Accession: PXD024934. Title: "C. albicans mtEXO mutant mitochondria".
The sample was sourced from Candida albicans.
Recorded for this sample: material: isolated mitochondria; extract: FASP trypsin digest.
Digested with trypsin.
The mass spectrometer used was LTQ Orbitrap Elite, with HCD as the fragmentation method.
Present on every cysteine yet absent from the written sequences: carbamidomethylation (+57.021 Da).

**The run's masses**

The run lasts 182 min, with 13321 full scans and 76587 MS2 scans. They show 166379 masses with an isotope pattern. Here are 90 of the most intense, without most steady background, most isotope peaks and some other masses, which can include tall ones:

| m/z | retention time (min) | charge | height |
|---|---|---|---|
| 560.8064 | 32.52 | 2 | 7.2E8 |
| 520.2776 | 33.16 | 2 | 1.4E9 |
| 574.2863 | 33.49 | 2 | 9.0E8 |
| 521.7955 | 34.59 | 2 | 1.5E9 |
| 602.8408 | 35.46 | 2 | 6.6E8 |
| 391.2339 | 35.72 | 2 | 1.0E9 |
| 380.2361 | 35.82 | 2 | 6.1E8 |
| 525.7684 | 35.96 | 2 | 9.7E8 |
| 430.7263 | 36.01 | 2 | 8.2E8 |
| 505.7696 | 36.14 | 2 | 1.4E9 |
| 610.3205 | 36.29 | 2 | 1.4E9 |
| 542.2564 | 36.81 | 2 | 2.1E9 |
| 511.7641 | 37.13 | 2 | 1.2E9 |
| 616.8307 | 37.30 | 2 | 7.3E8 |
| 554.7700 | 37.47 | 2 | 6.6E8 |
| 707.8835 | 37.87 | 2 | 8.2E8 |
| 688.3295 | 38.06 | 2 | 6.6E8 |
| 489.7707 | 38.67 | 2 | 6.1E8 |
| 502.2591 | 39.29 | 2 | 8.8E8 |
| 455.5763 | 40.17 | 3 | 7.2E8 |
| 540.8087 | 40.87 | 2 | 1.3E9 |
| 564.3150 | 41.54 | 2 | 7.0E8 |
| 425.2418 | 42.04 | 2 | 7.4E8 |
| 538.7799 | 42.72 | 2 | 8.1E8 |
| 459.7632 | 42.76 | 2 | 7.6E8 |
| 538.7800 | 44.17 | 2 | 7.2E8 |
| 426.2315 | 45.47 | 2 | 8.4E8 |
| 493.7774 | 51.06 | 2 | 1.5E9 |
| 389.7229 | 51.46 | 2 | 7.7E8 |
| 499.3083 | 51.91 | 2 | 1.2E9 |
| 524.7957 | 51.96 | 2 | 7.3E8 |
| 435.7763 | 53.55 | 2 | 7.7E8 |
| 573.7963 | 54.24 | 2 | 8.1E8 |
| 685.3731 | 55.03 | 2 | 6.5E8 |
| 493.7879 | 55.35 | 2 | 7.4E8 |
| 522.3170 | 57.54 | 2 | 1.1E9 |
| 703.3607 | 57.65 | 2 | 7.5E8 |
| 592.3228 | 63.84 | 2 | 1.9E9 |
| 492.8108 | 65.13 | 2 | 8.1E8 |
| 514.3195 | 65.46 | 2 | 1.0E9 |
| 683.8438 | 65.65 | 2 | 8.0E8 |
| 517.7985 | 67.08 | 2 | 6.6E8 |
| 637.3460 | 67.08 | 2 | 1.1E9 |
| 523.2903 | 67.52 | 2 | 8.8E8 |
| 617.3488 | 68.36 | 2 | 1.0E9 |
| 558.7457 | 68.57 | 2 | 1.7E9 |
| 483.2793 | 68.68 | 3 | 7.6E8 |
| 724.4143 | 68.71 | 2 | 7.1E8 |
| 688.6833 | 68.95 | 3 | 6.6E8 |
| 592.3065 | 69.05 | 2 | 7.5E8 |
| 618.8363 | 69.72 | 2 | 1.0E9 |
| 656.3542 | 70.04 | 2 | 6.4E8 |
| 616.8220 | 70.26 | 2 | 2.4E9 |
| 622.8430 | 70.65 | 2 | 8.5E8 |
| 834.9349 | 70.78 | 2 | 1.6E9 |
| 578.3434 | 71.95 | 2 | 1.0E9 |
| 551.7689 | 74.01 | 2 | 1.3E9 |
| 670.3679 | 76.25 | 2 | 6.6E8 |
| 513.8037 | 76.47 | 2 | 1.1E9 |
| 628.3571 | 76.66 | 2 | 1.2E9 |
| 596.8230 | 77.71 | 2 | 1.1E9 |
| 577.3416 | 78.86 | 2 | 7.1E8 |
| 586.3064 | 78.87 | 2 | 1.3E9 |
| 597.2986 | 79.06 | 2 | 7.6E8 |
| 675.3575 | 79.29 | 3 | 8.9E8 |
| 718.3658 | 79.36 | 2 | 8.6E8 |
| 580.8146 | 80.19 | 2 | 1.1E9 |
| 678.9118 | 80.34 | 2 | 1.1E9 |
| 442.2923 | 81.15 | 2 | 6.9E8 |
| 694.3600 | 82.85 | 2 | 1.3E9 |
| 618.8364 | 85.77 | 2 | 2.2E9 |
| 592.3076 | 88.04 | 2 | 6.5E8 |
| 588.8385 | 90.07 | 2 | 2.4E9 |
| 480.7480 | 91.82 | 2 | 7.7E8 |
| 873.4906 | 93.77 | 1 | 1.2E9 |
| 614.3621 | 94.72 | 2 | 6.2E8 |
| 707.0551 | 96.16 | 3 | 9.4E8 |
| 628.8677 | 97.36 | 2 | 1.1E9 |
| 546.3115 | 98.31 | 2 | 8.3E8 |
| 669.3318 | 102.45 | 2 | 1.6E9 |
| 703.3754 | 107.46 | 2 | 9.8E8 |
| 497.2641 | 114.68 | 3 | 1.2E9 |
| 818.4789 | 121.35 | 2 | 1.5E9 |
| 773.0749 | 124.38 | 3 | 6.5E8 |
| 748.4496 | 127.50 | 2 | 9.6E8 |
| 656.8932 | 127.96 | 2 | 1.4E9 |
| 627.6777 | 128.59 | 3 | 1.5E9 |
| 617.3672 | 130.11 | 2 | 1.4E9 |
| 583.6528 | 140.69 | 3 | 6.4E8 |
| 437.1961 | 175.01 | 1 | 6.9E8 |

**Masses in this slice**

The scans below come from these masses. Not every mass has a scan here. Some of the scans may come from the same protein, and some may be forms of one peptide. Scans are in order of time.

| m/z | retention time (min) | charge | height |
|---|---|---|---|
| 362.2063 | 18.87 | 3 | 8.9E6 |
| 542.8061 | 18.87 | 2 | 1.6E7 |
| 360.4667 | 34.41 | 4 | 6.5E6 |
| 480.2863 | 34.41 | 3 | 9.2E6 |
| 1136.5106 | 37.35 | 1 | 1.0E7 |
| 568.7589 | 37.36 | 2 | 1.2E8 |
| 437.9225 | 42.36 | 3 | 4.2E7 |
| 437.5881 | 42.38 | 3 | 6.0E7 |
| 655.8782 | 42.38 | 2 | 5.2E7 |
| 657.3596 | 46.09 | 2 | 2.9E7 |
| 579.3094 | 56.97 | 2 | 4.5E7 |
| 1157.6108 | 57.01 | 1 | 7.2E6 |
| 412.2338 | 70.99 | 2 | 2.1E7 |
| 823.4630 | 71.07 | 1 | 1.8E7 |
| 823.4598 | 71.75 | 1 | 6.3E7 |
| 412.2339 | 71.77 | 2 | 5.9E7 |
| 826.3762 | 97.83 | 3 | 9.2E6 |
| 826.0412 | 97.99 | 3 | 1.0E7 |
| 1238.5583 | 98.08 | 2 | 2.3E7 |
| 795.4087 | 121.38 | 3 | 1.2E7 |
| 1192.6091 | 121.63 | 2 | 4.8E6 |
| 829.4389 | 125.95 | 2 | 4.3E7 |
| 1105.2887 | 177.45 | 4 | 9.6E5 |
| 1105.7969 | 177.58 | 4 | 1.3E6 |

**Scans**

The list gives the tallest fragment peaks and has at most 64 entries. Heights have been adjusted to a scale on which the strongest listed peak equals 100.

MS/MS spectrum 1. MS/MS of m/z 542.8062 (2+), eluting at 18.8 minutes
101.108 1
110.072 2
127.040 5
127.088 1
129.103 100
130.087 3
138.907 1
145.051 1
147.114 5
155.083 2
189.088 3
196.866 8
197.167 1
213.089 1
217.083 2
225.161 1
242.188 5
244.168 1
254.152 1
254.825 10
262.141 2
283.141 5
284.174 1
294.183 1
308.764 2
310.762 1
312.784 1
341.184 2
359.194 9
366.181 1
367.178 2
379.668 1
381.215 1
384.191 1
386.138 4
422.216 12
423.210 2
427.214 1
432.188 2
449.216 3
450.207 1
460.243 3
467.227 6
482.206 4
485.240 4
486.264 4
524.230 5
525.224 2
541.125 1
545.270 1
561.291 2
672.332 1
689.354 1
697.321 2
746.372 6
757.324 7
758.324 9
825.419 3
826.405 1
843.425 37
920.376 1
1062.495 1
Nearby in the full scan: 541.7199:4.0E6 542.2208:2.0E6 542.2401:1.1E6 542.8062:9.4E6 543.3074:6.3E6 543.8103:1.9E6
Identified fragments:
- y1, 147.114
- y2, 262.141
- y3, 359.194
- y4, 460.243
- y5, 561.291
- y6, 689.354
- y7, 746.372
- y8, 843.425
- y8^2, 422.216
- y9^2, 486.264
- b2, 242.188
- y1-H2O, 129.103
- y1-NH3, 130.087
- y3-H2O, 341.184
- y8-H2O, 825.419
- y8-NH3, 826.405
- b2-NH3, 225.161
- b5-NH3^2, 254.152
- internal PGQ, 283.141
- internal PGQT, 384.191
- internal PGQTT, 485.240
- immonium K, 101.108
Match: IKPGQTTPDK
Reliability: 99%
Protein: Uncharacterized protein (CAALFM_C200400CA, A0A1D8PG37)

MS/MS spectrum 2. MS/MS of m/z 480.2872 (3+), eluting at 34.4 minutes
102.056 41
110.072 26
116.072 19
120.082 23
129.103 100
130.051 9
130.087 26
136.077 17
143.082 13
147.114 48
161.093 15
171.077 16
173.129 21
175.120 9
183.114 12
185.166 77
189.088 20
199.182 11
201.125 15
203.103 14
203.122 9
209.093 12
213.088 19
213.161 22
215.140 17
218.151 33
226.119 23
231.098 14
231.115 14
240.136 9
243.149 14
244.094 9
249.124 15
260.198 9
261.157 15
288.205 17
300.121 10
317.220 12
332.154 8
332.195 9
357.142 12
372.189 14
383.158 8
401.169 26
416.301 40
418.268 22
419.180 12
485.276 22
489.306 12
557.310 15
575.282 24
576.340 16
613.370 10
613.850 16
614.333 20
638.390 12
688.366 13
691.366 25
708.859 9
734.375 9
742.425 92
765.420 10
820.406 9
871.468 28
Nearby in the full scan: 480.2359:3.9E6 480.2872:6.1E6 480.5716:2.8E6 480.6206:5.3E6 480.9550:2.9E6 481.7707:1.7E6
Identified fragments:
- y1, 147.114
- y3, 416.301
- y6, 742.425
- y7, 871.468
- y9^2, 557.310
- y10^2, 613.850
- b2, 213.161
- y1-H2O, 129.103
- y1-NH3, 130.087
- a2, 185.166
- internal NKE, 372.189
- internal LNKE, 485.276
- immonium E, 102.056
Match: VLLNKEPNDIRK
Reliability: 99%
Protein: Uncharacterized protein (CAALFM_C200400CA, A0A1D8PG37)

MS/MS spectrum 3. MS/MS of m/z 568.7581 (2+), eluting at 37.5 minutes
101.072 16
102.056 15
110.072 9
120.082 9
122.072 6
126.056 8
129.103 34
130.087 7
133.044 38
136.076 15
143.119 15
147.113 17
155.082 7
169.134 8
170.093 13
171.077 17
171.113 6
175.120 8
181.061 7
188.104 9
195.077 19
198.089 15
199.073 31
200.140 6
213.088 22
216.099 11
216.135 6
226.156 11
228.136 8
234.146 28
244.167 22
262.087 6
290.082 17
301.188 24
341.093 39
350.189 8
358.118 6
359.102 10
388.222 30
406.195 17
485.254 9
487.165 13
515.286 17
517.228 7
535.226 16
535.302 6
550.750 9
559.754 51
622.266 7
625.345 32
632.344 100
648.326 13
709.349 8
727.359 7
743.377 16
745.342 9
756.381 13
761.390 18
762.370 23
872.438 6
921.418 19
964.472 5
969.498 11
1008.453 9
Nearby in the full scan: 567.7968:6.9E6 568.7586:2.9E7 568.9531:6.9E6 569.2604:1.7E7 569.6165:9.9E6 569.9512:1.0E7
Identified fragments:
- y1, 147.113
- y2, 244.167
- y3, 301.188
- y4, 388.222
- y6, 632.344
- y7, 761.390
- y8, 921.418
- y9, 1008.453
- b2, 216.099
- y1-H2O, 129.103
- y1-NH3, 130.087
- y2-H2O, 226.156
- y7-H2O, 743.377
- b2-H2O, 198.089
- b2-NH3, 199.073
- b3-H2O, 358.118
- b3-NH3, 359.102
- b4-H2O, 487.165
- a1, 101.072
- a2, 188.104
- parent-H2O^2, 559.754
- internal GP, 155.082
- internal CE-CO, 262.087
- internal CE, 290.082
- immonium E, 102.056
- immonium F, 120.082
- immonium C(cam), 133.044
Match: QSCEPFSGPK
Reliability: 99%
Protein: Uncharacterized protein (CAALFM_C200400CA, A0A1D8PG37)

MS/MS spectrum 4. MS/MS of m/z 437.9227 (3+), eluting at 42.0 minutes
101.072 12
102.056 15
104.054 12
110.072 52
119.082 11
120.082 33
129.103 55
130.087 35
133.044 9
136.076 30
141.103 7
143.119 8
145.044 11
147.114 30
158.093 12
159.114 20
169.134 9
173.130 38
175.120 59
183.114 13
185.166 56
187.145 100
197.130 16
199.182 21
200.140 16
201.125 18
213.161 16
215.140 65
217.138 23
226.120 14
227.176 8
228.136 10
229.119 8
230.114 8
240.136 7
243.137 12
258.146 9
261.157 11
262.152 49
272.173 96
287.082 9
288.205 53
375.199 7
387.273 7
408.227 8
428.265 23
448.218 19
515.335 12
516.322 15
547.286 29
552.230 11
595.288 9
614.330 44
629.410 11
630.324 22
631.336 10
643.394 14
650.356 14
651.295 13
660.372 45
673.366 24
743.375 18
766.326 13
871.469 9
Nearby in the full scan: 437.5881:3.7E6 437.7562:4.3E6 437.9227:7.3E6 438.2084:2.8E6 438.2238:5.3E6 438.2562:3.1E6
Identified fragments:
- y1, 175.120
- y2, 288.205
- y5, 614.330
- y6, 743.375
- y7, 871.469
- b2, 213.161
- y1-NH3, 158.093
- a2, 185.166
- immonium E, 102.056
Match: VLLNKEPNDIR picked at isotope +1
Reliability: 99%
Protein: Uncharacterized protein (CAALFM_C200400CA, A0A1D8PG37)

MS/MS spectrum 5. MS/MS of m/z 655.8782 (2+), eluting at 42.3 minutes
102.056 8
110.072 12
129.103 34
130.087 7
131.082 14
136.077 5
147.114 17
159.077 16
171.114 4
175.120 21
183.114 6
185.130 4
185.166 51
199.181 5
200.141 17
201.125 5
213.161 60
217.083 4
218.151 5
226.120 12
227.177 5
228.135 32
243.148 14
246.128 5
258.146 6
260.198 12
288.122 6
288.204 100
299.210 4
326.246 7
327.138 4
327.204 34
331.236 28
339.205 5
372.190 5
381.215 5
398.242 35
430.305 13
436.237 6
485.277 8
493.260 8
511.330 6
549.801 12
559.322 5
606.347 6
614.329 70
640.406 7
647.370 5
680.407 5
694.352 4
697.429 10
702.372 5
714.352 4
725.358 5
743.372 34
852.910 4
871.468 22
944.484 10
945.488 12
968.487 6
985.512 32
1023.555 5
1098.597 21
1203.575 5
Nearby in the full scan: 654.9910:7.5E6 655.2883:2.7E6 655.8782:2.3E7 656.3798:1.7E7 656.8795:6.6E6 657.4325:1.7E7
Compared with scan 2, the neutral mass is about 128.10 Da lighter. The peaks in common include scan 2's b2. Moved by the same mass, divided by the ion's charge: scan 2's y3 to 288.204 (y2 here), y6 to 614.329 (y5 here), y7 to 743.372 (y6 here), y9^2 to 493.260 (y8^2 here), y10^2 to 549.801 (y9^2 here).
Identified fragments:
- y1, 175.120
- y2, 288.204
- y5, 614.329
- y6, 743.372
- y6^2, 372.190
- y7, 871.468
- y7^2, 436.237
- y8, 985.512
- y8^2, 493.260
- y9, 1098.597
- y9^2, 549.801
- y10^2, 606.347
- b2, 213.161
- b3, 326.246
- b6, 697.429
- b9, 1023.555
- y6-H2O, 725.358
- y8-NH3, 968.487
- b6-NH3, 680.407
- a2, 185.166
- parent-NH3^2, 647.370
- internal LL-CO, 199.181
- internal LN-CO, 200.141
- internal LL, 227.177
- internal LN, 228.135
- internal NK, 243.148
- internal KE, 258.146
- internal LNKE, 485.277
- immonium E, 102.056
Match: VLLNKEPNDIR
Reliability: 99%
Protein: Uncharacterized protein (CAALFM_C200400CA, A0A1D8PG37)

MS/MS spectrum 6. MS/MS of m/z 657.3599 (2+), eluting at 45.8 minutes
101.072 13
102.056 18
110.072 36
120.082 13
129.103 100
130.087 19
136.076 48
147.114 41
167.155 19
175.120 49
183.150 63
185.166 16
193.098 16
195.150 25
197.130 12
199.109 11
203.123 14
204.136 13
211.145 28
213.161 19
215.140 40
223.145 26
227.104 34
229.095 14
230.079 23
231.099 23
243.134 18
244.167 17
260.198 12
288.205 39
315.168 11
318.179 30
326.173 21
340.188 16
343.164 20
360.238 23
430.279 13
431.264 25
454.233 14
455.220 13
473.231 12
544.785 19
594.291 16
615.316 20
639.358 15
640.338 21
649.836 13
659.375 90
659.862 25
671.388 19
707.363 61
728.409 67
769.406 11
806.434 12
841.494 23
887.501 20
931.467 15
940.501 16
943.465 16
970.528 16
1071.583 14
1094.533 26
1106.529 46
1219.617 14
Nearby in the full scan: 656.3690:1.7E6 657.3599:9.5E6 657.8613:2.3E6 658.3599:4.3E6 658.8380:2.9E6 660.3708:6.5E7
Identified fragments:
- y1, 175.120
- y3, 360.238
- y6, 671.388
- y7, 728.409
- y8, 841.494
- y9, 970.528
- y10, 1071.583
- b2, 243.134
- b4, 473.231
- b3-H2O, 326.173
- b4-H2O, 455.220
- a1, 102.056
- a2, 215.140
Match: ELTEIGPVDGKR
Reliability: 99%
Protein: Uncharacterized protein (CAALFM_C200400CA, A0A1D8PG37)

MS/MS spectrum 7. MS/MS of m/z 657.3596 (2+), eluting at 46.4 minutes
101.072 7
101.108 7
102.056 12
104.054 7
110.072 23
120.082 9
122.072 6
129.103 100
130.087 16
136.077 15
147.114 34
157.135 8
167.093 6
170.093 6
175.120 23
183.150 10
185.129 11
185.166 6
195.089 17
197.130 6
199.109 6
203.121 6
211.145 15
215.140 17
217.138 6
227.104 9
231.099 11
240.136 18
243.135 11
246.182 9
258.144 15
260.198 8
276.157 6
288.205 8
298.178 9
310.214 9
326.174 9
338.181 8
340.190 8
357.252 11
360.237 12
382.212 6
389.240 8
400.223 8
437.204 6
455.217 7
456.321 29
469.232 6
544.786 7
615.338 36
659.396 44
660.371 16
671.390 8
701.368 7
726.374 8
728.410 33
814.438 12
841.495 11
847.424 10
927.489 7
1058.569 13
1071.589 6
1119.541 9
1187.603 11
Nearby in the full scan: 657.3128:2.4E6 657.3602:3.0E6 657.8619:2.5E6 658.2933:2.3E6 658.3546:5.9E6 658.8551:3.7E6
The same precursor as scan 6. Shared peaks include that scan's b2, y1, y3, y6, y7, y8 and y10.
Identified fragments:
- y1, 175.120
- y3, 360.237
- y6, 671.390
- y7, 728.410
- y8, 841.495
- y10, 1071.589
- b2, 243.135
- b3-H2O, 326.174
- b4-H2O, 455.217
- a1, 102.056
- a2, 215.140
- immonium K, 101.108
Match: ELTEIGPVDGKR
Reliability: 99%
Protein: Uncharacterized protein (CAALFM_C200400CA, A0A1D8PG37)

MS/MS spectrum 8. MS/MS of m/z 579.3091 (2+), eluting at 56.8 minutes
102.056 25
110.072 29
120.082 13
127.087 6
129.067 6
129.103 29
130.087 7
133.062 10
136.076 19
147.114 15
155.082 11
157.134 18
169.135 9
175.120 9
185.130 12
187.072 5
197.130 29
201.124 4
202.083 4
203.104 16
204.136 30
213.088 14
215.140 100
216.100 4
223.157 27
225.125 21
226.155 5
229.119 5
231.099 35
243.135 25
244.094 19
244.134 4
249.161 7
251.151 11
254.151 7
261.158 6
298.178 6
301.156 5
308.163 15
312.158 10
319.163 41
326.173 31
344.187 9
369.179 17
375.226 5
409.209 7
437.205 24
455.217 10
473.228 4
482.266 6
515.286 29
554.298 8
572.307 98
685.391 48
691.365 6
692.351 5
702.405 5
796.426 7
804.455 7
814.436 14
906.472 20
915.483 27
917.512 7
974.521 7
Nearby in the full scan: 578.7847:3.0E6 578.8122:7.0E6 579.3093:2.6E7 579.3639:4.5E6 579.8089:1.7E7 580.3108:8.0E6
Compared with scan 7, the neutral mass is about 156.10 Da lighter. Shared peaks include scan 7's b2. Shifted by that mass: that scan's y3 to 204.136 (y2 here), y6 to 515.286 (y5 here), y7 to 572.307 (y6 here), y8 to 685.391 (y7 here), y10 to 915.483 (y9 here).
Identified fragments:
- y1, 147.114
- y2, 204.136
- y3, 319.163
- y5, 515.286
- y6, 572.307
- y7, 685.391
- y8, 814.436
- y9, 915.483
- b2, 243.135
- b3, 344.187
- b4, 473.228
- y1-H2O, 129.103
- y1-NH3, 130.087
- y3-H2O, 301.156
- y6-H2O, 554.298
- y8-H2O, 796.426
- b2-H2O, 225.125
- b3-H2O, 326.173
- b4-H2O, 455.217
- a1, 102.056
- a2, 215.140
- internal GP-CO, 127.087
- internal GP, 155.082
- internal PV-CO, 169.135
- internal PV, 197.130
- internal TE-CO, 203.104
- internal TE-H2O, 213.088
- internal TE, 231.099
- internal GPV, 254.151
- internal PVD, 312.158
- internal GPVD, 369.179
Match: ELTEIGPVDGK
Reliability: 99%
Protein: Uncharacterized protein (CAALFM_C200400CA, A0A1D8PG37)

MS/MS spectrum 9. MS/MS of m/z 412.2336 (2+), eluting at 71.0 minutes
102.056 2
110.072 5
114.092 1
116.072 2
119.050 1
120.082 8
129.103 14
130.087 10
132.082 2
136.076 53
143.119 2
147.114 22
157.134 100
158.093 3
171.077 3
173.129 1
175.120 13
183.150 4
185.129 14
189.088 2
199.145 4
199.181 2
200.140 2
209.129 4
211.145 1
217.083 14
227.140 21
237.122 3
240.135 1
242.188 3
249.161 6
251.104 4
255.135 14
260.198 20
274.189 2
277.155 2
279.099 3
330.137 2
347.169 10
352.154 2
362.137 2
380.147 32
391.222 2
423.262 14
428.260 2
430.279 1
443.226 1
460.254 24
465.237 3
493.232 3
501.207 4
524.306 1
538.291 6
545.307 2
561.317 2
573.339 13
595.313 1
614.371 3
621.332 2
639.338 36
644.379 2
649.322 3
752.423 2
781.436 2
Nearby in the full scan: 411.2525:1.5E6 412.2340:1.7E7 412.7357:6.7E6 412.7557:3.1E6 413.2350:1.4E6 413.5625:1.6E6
Identified fragments:
- y1, 147.114
- y2, 260.198
- y3, 423.262
- y4, 538.291
- y5, 639.338
- y6, 752.423
- b2, 185.129
- y1-H2O, 129.103
- y1-NH3, 130.087
- y2-H2O, 242.188
- y5-H2O, 621.332
- a2, 157.134
- internal TD-CO, 189.088
- internal TD, 217.083
- internal YL-CO, 249.161
- internal DY-CO, 251.104
- internal YL, 277.155
- internal DY, 279.099
- internal TDY-H2O, 362.137
- internal TDY, 380.147
- internal ITDY, 493.232
- immonium Y, 136.076
Match: AITDYLK
Reliability: 99%
Protein: Uncharacterized protein (CAALFM_C200400CA, A0A1D8PG37)

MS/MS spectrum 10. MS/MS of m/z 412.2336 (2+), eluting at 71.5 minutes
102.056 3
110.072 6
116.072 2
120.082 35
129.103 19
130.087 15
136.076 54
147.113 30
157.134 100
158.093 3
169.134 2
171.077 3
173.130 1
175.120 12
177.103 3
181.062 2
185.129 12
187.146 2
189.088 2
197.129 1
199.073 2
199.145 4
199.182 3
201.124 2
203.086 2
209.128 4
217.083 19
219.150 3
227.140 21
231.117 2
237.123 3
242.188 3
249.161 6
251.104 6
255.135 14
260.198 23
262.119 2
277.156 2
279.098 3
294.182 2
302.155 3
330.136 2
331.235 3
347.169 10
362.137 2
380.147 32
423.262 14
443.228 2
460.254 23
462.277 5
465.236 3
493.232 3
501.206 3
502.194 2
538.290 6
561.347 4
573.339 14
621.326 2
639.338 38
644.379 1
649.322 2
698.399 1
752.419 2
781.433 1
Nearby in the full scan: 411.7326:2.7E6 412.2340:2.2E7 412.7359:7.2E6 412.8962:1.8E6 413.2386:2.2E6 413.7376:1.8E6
Same precursor as scan 9. Recurring here: scan 9's b2, y1, y2, y3, y4, y5 and y6.
Identified fragments:
- y1, 147.113
- y2, 260.198
- y3, 423.262
- y4, 538.290
- y5, 639.338
- y6, 752.419
- b2, 185.129
- y1-H2O, 129.103
- y1-NH3, 130.087
- y2-H2O, 242.188
- y5-H2O, 621.326
- a2, 157.134
- internal TD-CO, 189.088
- internal TD-H2O, 199.073
- internal TD, 217.083
- internal YL-CO, 249.161
- internal DY-CO, 251.104
- internal YL, 277.156
- internal DY, 279.098
- internal TDY-H2O, 362.137
- internal TDY, 380.147
- internal ITDY, 493.232
- immonium Y, 136.076
Match: AITDYLK
Reliability: 99%
Protein: Uncharacterized protein (CAALFM_C200400CA, A0A1D8PG37)
Likely also present: GGFVMALK [z=2] - b3 262.119, y3 331.235, y4 462.277, y5 561.347

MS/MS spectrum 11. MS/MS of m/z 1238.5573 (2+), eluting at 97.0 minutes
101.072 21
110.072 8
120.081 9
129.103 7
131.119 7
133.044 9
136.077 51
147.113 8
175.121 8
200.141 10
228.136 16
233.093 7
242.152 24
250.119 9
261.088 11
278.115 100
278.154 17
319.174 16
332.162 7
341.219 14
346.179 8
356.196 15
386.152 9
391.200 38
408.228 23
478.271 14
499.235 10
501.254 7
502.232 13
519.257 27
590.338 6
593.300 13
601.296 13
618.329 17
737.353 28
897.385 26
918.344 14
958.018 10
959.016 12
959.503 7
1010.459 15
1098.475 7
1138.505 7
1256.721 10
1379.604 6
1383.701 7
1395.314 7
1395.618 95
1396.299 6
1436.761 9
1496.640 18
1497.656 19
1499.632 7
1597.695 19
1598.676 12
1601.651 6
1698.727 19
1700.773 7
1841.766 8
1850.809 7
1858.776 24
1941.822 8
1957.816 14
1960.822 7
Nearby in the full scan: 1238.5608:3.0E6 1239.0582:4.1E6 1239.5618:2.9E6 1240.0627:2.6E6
Identified fragments:
- y1, 147.113
- y2, 278.154
- y4, 478.271
- y5, 593.300
- y7, 737.353
- y8, 897.385
- y9, 1010.459
- y10, 1138.505
- y12, 1395.618
- y13, 1496.640
- y14, 1597.695
- y15, 1698.727
- y16, 1858.776
- y17, 1957.816
- b2, 278.115
- b3, 391.200
- b4, 519.257
- b5, 618.329
- y1-H2O, 129.103
- y16-NH3, 1841.766
- b2-NH3, 261.088
- b4-H2O, 501.254
- b4-NH3, 502.232
- b5-NH3, 601.296
- a2, 250.119
- internal NL-CO, 200.141
- internal NL, 228.136
- internal LQ, 242.152
- internal SIM, 332.162
- internal LQV, 341.219
- internal NLQ, 356.196
- internal PCQ, 386.152
- internal PCQL, 499.235
- immonium Q, 101.072
- immonium C(cam), 133.044
- immonium Y, 136.077
- y13 M+1, 1497.656
Match: YNLQVCTTTPCQLCGSDSIMK
Reliability: 99%
Protein: Uncharacterized protein (CAALFM_C200400CA, A0A1D8PG37)

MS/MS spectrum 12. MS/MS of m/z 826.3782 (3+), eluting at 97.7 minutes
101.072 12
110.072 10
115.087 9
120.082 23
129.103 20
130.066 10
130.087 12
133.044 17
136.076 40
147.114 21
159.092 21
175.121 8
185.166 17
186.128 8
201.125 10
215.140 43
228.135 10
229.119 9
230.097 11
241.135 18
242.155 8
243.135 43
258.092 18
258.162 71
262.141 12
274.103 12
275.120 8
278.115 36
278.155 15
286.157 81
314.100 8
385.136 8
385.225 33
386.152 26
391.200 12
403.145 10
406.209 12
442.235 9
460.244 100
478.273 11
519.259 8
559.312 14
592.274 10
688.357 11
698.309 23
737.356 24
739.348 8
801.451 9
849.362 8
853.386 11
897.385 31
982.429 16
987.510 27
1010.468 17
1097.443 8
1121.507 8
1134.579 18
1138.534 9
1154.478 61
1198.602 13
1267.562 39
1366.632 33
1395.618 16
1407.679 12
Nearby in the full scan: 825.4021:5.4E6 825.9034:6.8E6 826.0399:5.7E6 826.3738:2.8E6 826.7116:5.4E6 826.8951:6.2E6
Identified fragments:
- y1, 147.114
- y2, 278.155
- y4, 478.273
- y7, 737.356
- y8, 897.385
- y9, 1010.468
- y10, 1138.534
- y12, 1395.618
- y12^2, 698.309
- b2, 278.115
- b3, 391.200
- b4, 519.259
- y1-H2O, 129.103
- y1-NH3, 130.087
- y10-NH3, 1121.507
- internal PCQ, 386.152
- immonium Q, 101.072
- immonium C(cam), 133.044
- immonium Y, 136.076
Match: YNLQVCTTTPCQLCGSDSIMK picked at isotope +1
Reliability: 99%
Protein: Uncharacterized protein (CAALFM_C200400CA, A0A1D8PG37)

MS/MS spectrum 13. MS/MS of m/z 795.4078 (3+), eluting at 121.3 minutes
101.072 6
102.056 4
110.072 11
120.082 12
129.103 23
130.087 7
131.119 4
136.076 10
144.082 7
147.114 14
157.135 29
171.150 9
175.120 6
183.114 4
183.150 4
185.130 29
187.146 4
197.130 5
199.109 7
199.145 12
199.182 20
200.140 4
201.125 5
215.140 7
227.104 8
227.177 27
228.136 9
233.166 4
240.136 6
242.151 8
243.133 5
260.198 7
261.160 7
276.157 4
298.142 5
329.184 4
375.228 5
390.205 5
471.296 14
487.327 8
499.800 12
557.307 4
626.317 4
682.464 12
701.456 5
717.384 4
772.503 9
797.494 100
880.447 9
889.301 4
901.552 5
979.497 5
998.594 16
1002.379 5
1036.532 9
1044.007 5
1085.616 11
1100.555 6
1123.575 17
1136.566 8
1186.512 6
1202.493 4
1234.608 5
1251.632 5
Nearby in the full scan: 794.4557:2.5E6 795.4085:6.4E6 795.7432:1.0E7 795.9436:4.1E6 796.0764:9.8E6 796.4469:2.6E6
Identified fragments:
- y1, 147.114
- y2, 260.198
- y3^2, 187.146
- y4, 487.327
- y6, 701.456
- y7, 772.503
- y8, 901.552
- y9, 998.594
- y9^2, 499.800
- y10, 1085.616
- y18^2, 1044.007
- y19^2, 1100.555
- b2, 185.130
- b10, 1186.512
- y1-H2O, 129.103
- y1-NH3, 130.087
- a2, 157.135
- internal PEA, 298.142
- internal TIN, 329.184
- internal PEATIN, 626.317
- immonium E, 102.056
- immonium H, 110.072
- immonium Y, 136.076
Match: IAINDDYHEDLSPEATINLLK
Reliability: 99%
Protein: Uncharacterized protein (CAALFM_C200400CA, A0A1D8PG37)

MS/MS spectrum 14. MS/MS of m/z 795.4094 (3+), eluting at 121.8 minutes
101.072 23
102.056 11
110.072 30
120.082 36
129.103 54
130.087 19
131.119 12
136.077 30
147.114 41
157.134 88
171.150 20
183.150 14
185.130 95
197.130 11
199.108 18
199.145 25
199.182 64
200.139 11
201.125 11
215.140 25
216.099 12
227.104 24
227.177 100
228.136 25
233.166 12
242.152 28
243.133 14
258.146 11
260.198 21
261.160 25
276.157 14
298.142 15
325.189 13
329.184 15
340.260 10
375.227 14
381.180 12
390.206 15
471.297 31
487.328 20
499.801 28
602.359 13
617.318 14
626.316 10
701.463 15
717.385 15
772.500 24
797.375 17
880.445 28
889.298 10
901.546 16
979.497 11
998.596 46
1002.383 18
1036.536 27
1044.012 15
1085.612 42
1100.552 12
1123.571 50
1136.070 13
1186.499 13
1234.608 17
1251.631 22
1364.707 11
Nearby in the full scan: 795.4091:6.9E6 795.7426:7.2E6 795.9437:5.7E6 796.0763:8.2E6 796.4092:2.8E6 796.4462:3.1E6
The same precursor as scan 13. Recurring here: scan 13's y4, y6, y7, y8, y9, y9^2, y18^2 and y19^2.
Identified fragments:
- y1, 147.114
- y2, 260.198
- y4, 487.328
- y6, 701.463
- y7, 772.500
- y8, 901.546
- y9, 998.596
- y9^2, 499.801
- y18^2, 1044.012
- y19^2, 1100.552
- y20^2, 1136.070
- b2, 185.130
- b10, 1186.499
- y1-H2O, 129.103
- y1-NH3, 130.087
- a2, 157.134
- internal PEA, 298.142
- internal TIN, 329.184
- internal PEATIN, 626.316
- immonium E, 102.056
- immonium H, 110.072
- immonium Y, 136.077
Match: IAINDDYHEDLSPEATINLLK
Reliability: 99%
Protein: Uncharacterized protein (CAALFM_C200400CA, A0A1D8PG37)

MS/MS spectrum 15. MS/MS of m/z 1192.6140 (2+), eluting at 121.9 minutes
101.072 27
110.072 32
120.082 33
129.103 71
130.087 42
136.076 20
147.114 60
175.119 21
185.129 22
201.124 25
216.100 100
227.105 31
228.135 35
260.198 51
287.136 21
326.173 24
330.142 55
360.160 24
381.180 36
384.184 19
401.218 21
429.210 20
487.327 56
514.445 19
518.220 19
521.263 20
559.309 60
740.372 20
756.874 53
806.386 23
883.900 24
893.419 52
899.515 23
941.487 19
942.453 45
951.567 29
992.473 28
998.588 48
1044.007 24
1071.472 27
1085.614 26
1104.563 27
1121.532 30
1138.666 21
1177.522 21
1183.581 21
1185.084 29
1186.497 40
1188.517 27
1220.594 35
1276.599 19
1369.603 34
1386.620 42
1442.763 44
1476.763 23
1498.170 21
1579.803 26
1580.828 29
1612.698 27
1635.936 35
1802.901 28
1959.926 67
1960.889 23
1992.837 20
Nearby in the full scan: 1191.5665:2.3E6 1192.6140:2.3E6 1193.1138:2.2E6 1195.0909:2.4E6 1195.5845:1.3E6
The same neutral mass as scan 14, at another charge and at about the same time. Shared peaks include scan 14's b2, b10, y1, y2, y4, y9 and y18^2.
Identified fragments:
- y1, 147.114
- y2, 260.198
- y4, 487.327
- y9, 998.588
- y10, 1085.614
- y13, 1442.763
- y14, 1579.803
- y18^2, 1044.007
- b2, 185.129
- b9, 1071.472
- b10, 1186.497
- b12, 1386.620
- b14, 1612.698
- y1-H2O, 129.103
- y1-NH3, 130.087
- b12-NH3, 1369.603
- b16-H2O^2, 883.900
- parent-H2O^2, 1183.581
- immonium H, 110.072
- immonium Y, 136.076
Match: IAINDDYHEDLSPEATINLLK
Reliability: 99%
Protein: Uncharacterized protein (CAALFM_C200400CA, A0A1D8PG37)

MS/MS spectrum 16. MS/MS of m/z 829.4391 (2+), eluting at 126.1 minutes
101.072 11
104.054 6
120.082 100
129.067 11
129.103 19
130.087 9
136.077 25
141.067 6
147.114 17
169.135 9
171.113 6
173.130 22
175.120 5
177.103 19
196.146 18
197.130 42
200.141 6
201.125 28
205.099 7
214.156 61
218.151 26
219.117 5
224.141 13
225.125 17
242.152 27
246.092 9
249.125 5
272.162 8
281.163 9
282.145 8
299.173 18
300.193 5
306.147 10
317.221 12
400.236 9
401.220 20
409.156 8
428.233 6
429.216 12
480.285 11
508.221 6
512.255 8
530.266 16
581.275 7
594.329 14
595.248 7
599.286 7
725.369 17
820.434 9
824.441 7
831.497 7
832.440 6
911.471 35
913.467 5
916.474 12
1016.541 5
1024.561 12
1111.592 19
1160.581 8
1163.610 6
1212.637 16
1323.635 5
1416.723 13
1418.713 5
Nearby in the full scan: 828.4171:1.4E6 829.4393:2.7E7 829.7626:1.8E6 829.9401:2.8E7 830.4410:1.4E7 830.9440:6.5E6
Identified fragments:
- y1, 147.114
- y2, 218.151
- y3, 317.221
- y4, 480.285
- y5, 594.329
- y6, 725.369
- y7, 824.441
- y8, 911.471
- y9, 1024.561
- y10, 1111.592
- y11, 1212.637
- y13, 1416.723
- b2, 242.152
- b3, 299.173
- y1-H2O, 129.103
- y1-NH3, 130.087
- y2-H2O, 200.141
- y2-NH3, 201.125
- y3-NH3, 300.193
- b2-H2O, 224.141
- b2-NH3, 225.125
- b3-H2O, 281.163
- b3-NH3, 282.145
- b4-H2O, 428.233
- b4-NH3, 429.216
- b5-NH3, 530.266
- b11-H2O, 1160.581
- a1, 101.072
- a2, 214.156
- parent-H2O^2, 820.434
- internal LG, 171.113
- internal GF-CO, 177.103
- internal GF, 205.099
- internal MN, 246.092
- internal FT, 249.125
- internal GFT, 306.147
- internal MNY, 409.156
- immonium M, 104.054
- immonium F, 120.082
- immonium Y, 136.077
Match: QLGFTSISVMNYVAK
Reliability: 99%
Protein: Uncharacterized protein (CAALFM_C200400CA, A0A1D8PG37)

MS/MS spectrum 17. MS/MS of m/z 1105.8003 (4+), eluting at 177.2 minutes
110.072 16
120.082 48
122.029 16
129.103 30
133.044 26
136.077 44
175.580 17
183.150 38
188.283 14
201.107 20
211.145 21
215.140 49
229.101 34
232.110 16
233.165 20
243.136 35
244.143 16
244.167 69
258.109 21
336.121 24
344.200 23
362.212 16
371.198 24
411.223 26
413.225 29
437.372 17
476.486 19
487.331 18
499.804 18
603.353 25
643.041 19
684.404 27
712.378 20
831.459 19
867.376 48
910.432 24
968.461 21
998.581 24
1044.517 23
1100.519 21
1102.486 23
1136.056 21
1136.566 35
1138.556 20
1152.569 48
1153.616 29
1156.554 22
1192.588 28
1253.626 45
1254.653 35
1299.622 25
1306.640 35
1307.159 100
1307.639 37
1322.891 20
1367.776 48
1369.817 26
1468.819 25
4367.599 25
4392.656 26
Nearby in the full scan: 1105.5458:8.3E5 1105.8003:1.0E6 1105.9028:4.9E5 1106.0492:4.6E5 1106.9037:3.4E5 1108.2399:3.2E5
Identified fragments:
- y4, 487.331
- y4^2, 244.167
- y9, 998.581
- y9^2, 499.804
- y20^2, 1136.056
- y21^2, 1192.588
- y23^2, 1306.640
- b3, 362.212
- b5, 603.353
- b7, 831.459
- y1-H2O, 129.103
- b3-H2O, 344.200
- a2, 233.165
- parent-H2O^4, 1100.519
- internal APMI, 413.225
- immonium H, 110.072
- immonium F, 120.082
- immonium C(cam), 133.044
- immonium Y, 136.077
- y20^2 M+1, 1136.566
Match: LFTLQEVECLGACVNAPMIAINDDYHEDLSPEATINLLK picked at isotope +3
Reliability: 55%
Protein: Uncharacterized protein (CAALFM_C200400CA, A0A1D8PG37), if the peptide is right

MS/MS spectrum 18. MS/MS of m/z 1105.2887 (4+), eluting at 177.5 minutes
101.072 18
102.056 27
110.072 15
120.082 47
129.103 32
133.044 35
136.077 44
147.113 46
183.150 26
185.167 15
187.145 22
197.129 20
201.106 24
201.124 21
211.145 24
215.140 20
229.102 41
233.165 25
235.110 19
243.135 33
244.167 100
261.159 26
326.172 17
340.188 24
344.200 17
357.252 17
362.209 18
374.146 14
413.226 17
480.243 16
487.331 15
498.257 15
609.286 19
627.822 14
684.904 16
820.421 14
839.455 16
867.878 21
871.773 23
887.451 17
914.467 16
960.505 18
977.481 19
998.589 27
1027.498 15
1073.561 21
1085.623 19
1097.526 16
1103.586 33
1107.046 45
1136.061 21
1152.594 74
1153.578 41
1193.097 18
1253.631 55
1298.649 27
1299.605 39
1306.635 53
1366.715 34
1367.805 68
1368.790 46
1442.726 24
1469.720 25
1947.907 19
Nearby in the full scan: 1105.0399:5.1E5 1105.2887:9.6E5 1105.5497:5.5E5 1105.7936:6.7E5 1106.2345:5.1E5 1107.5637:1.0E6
Compared with scan 15, the neutral mass is about 2033.91 Da heavier. Recurring here: that scan's y1, y4, y9 and y10.
Identified fragments:
- y1, 147.113
- y3^2, 187.145
- y4, 487.331
- y4^2, 244.167
- y9, 998.589
- y10, 1085.623
- y20^2, 1136.061
- b2, 261.159
- b3, 362.209
- b8, 960.505
- y1-H2O, 129.103
- b3-H2O, 344.200
- a2, 233.165
- internal APMI, 413.226
- immonium Q, 101.072
- immonium E, 102.056
- immonium H, 110.072
- immonium F, 120.082
- immonium C(cam), 133.044
- immonium Y, 136.077
Match: LFTLQEVECLGACVN[+0.9840]APMIAINDDYHEDLSPEATINLLK
Reliability: 60%
Next best: LFTLQEVECLGACVNAPMIAINDDYHEDLSPEATINLLK picked at isotope +1 (prob. 15%); LFTLQEVECLGACVNAPMIAIN[+0.9840]DDYHEDLSPEATINLLK (prob. 10%)
Protein: Uncharacterized protein (CAALFM_C200400CA, A0A1D8PG37)

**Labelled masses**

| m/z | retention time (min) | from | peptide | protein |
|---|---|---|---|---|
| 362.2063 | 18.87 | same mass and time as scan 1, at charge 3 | IKPGQTTPDK | Uncharacterized protein (A0A1D8PG37) |
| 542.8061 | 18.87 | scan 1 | IKPGQTTPDK | Uncharacterized protein (A0A1D8PG37) |
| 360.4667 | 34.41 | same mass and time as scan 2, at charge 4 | VLLNKEPNDIRK | Uncharacterized protein (A0A1D8PG37) |
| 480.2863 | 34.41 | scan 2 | VLLNKEPNDIRK | Uncharacterized protein (A0A1D8PG37) |
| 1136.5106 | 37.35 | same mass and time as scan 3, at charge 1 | QSCEPFSGPK | Uncharacterized protein (A0A1D8PG37) |
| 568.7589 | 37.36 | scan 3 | QSCEPFSGPK | Uncharacterized protein (A0A1D8PG37) |
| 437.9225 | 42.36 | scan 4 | VLLNKEPNDIR picked at isotope +1 | Uncharacterized protein (A0A1D8PG37) |
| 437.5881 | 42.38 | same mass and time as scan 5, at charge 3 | VLLNKEPNDIR | Uncharacterized protein (A0A1D8PG37) |
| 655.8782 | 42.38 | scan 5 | VLLNKEPNDIR | Uncharacterized protein (A0A1D8PG37) |
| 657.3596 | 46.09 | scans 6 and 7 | ELTEIGPVDGKR | Uncharacterized protein (A0A1D8PG37) |
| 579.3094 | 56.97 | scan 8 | ELTEIGPVDGK | Uncharacterized protein (A0A1D8PG37) |
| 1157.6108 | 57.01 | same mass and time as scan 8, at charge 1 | ELTEIGPVDGK | Uncharacterized protein (A0A1D8PG37) |
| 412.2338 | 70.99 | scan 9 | AITDYLK | Uncharacterized protein (A0A1D8PG37) |
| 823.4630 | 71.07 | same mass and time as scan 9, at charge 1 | AITDYLK | Uncharacterized protein (A0A1D8PG37) |
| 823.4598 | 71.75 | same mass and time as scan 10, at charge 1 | AITDYLK | Uncharacterized protein (A0A1D8PG37) |
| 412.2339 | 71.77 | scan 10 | AITDYLK | Uncharacterized protein (A0A1D8PG37) |
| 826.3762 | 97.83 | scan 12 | YNLQVCTTTPCQLCGSDSIMK picked at isotope +1 | Uncharacterized protein (A0A1D8PG37) |
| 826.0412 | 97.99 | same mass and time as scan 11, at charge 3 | YNLQVCTTTPCQLCGSDSIMK | Uncharacterized protein (A0A1D8PG37) |
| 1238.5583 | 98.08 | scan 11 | YNLQVCTTTPCQLCGSDSIMK | Uncharacterized protein (A0A1D8PG37) |
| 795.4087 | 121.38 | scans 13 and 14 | IAINDDYHEDLSPEATINLLK | Uncharacterized protein (A0A1D8PG37) |
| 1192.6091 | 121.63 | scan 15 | IAINDDYHEDLSPEATINLLK | Uncharacterized protein (A0A1D8PG37) |
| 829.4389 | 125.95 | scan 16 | QLGFTSISVMNYVAK | Uncharacterized protein (A0A1D8PG37) |
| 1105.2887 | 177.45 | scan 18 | LFTLQEVECLGACVN[+0.9840]APMIAINDDYHEDLSPEATINLLK (uncertain) | Uncharacterized protein (A0A1D8PG37) |
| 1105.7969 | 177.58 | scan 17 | LFTLQEVECLGACVNAPMIAINDDYHEDLSPEATINLLK picked at isotope +3 (uncertain) | Uncharacterized protein (A0A1D8PG37), if the peptide is right |

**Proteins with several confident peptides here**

- Scans 1, 2, 3, 4, 5, 6, 7, 8, 9, 10, 11, 12, 13, 14, 15, 16 and 18: 11 peptides of Uncharacterized protein (CAALFM_C200400CA, A0A1D8PG37). These scans cover residues 80-94, 121-197 and 204-237 of its 243 residues. Scan 17 may belong here too.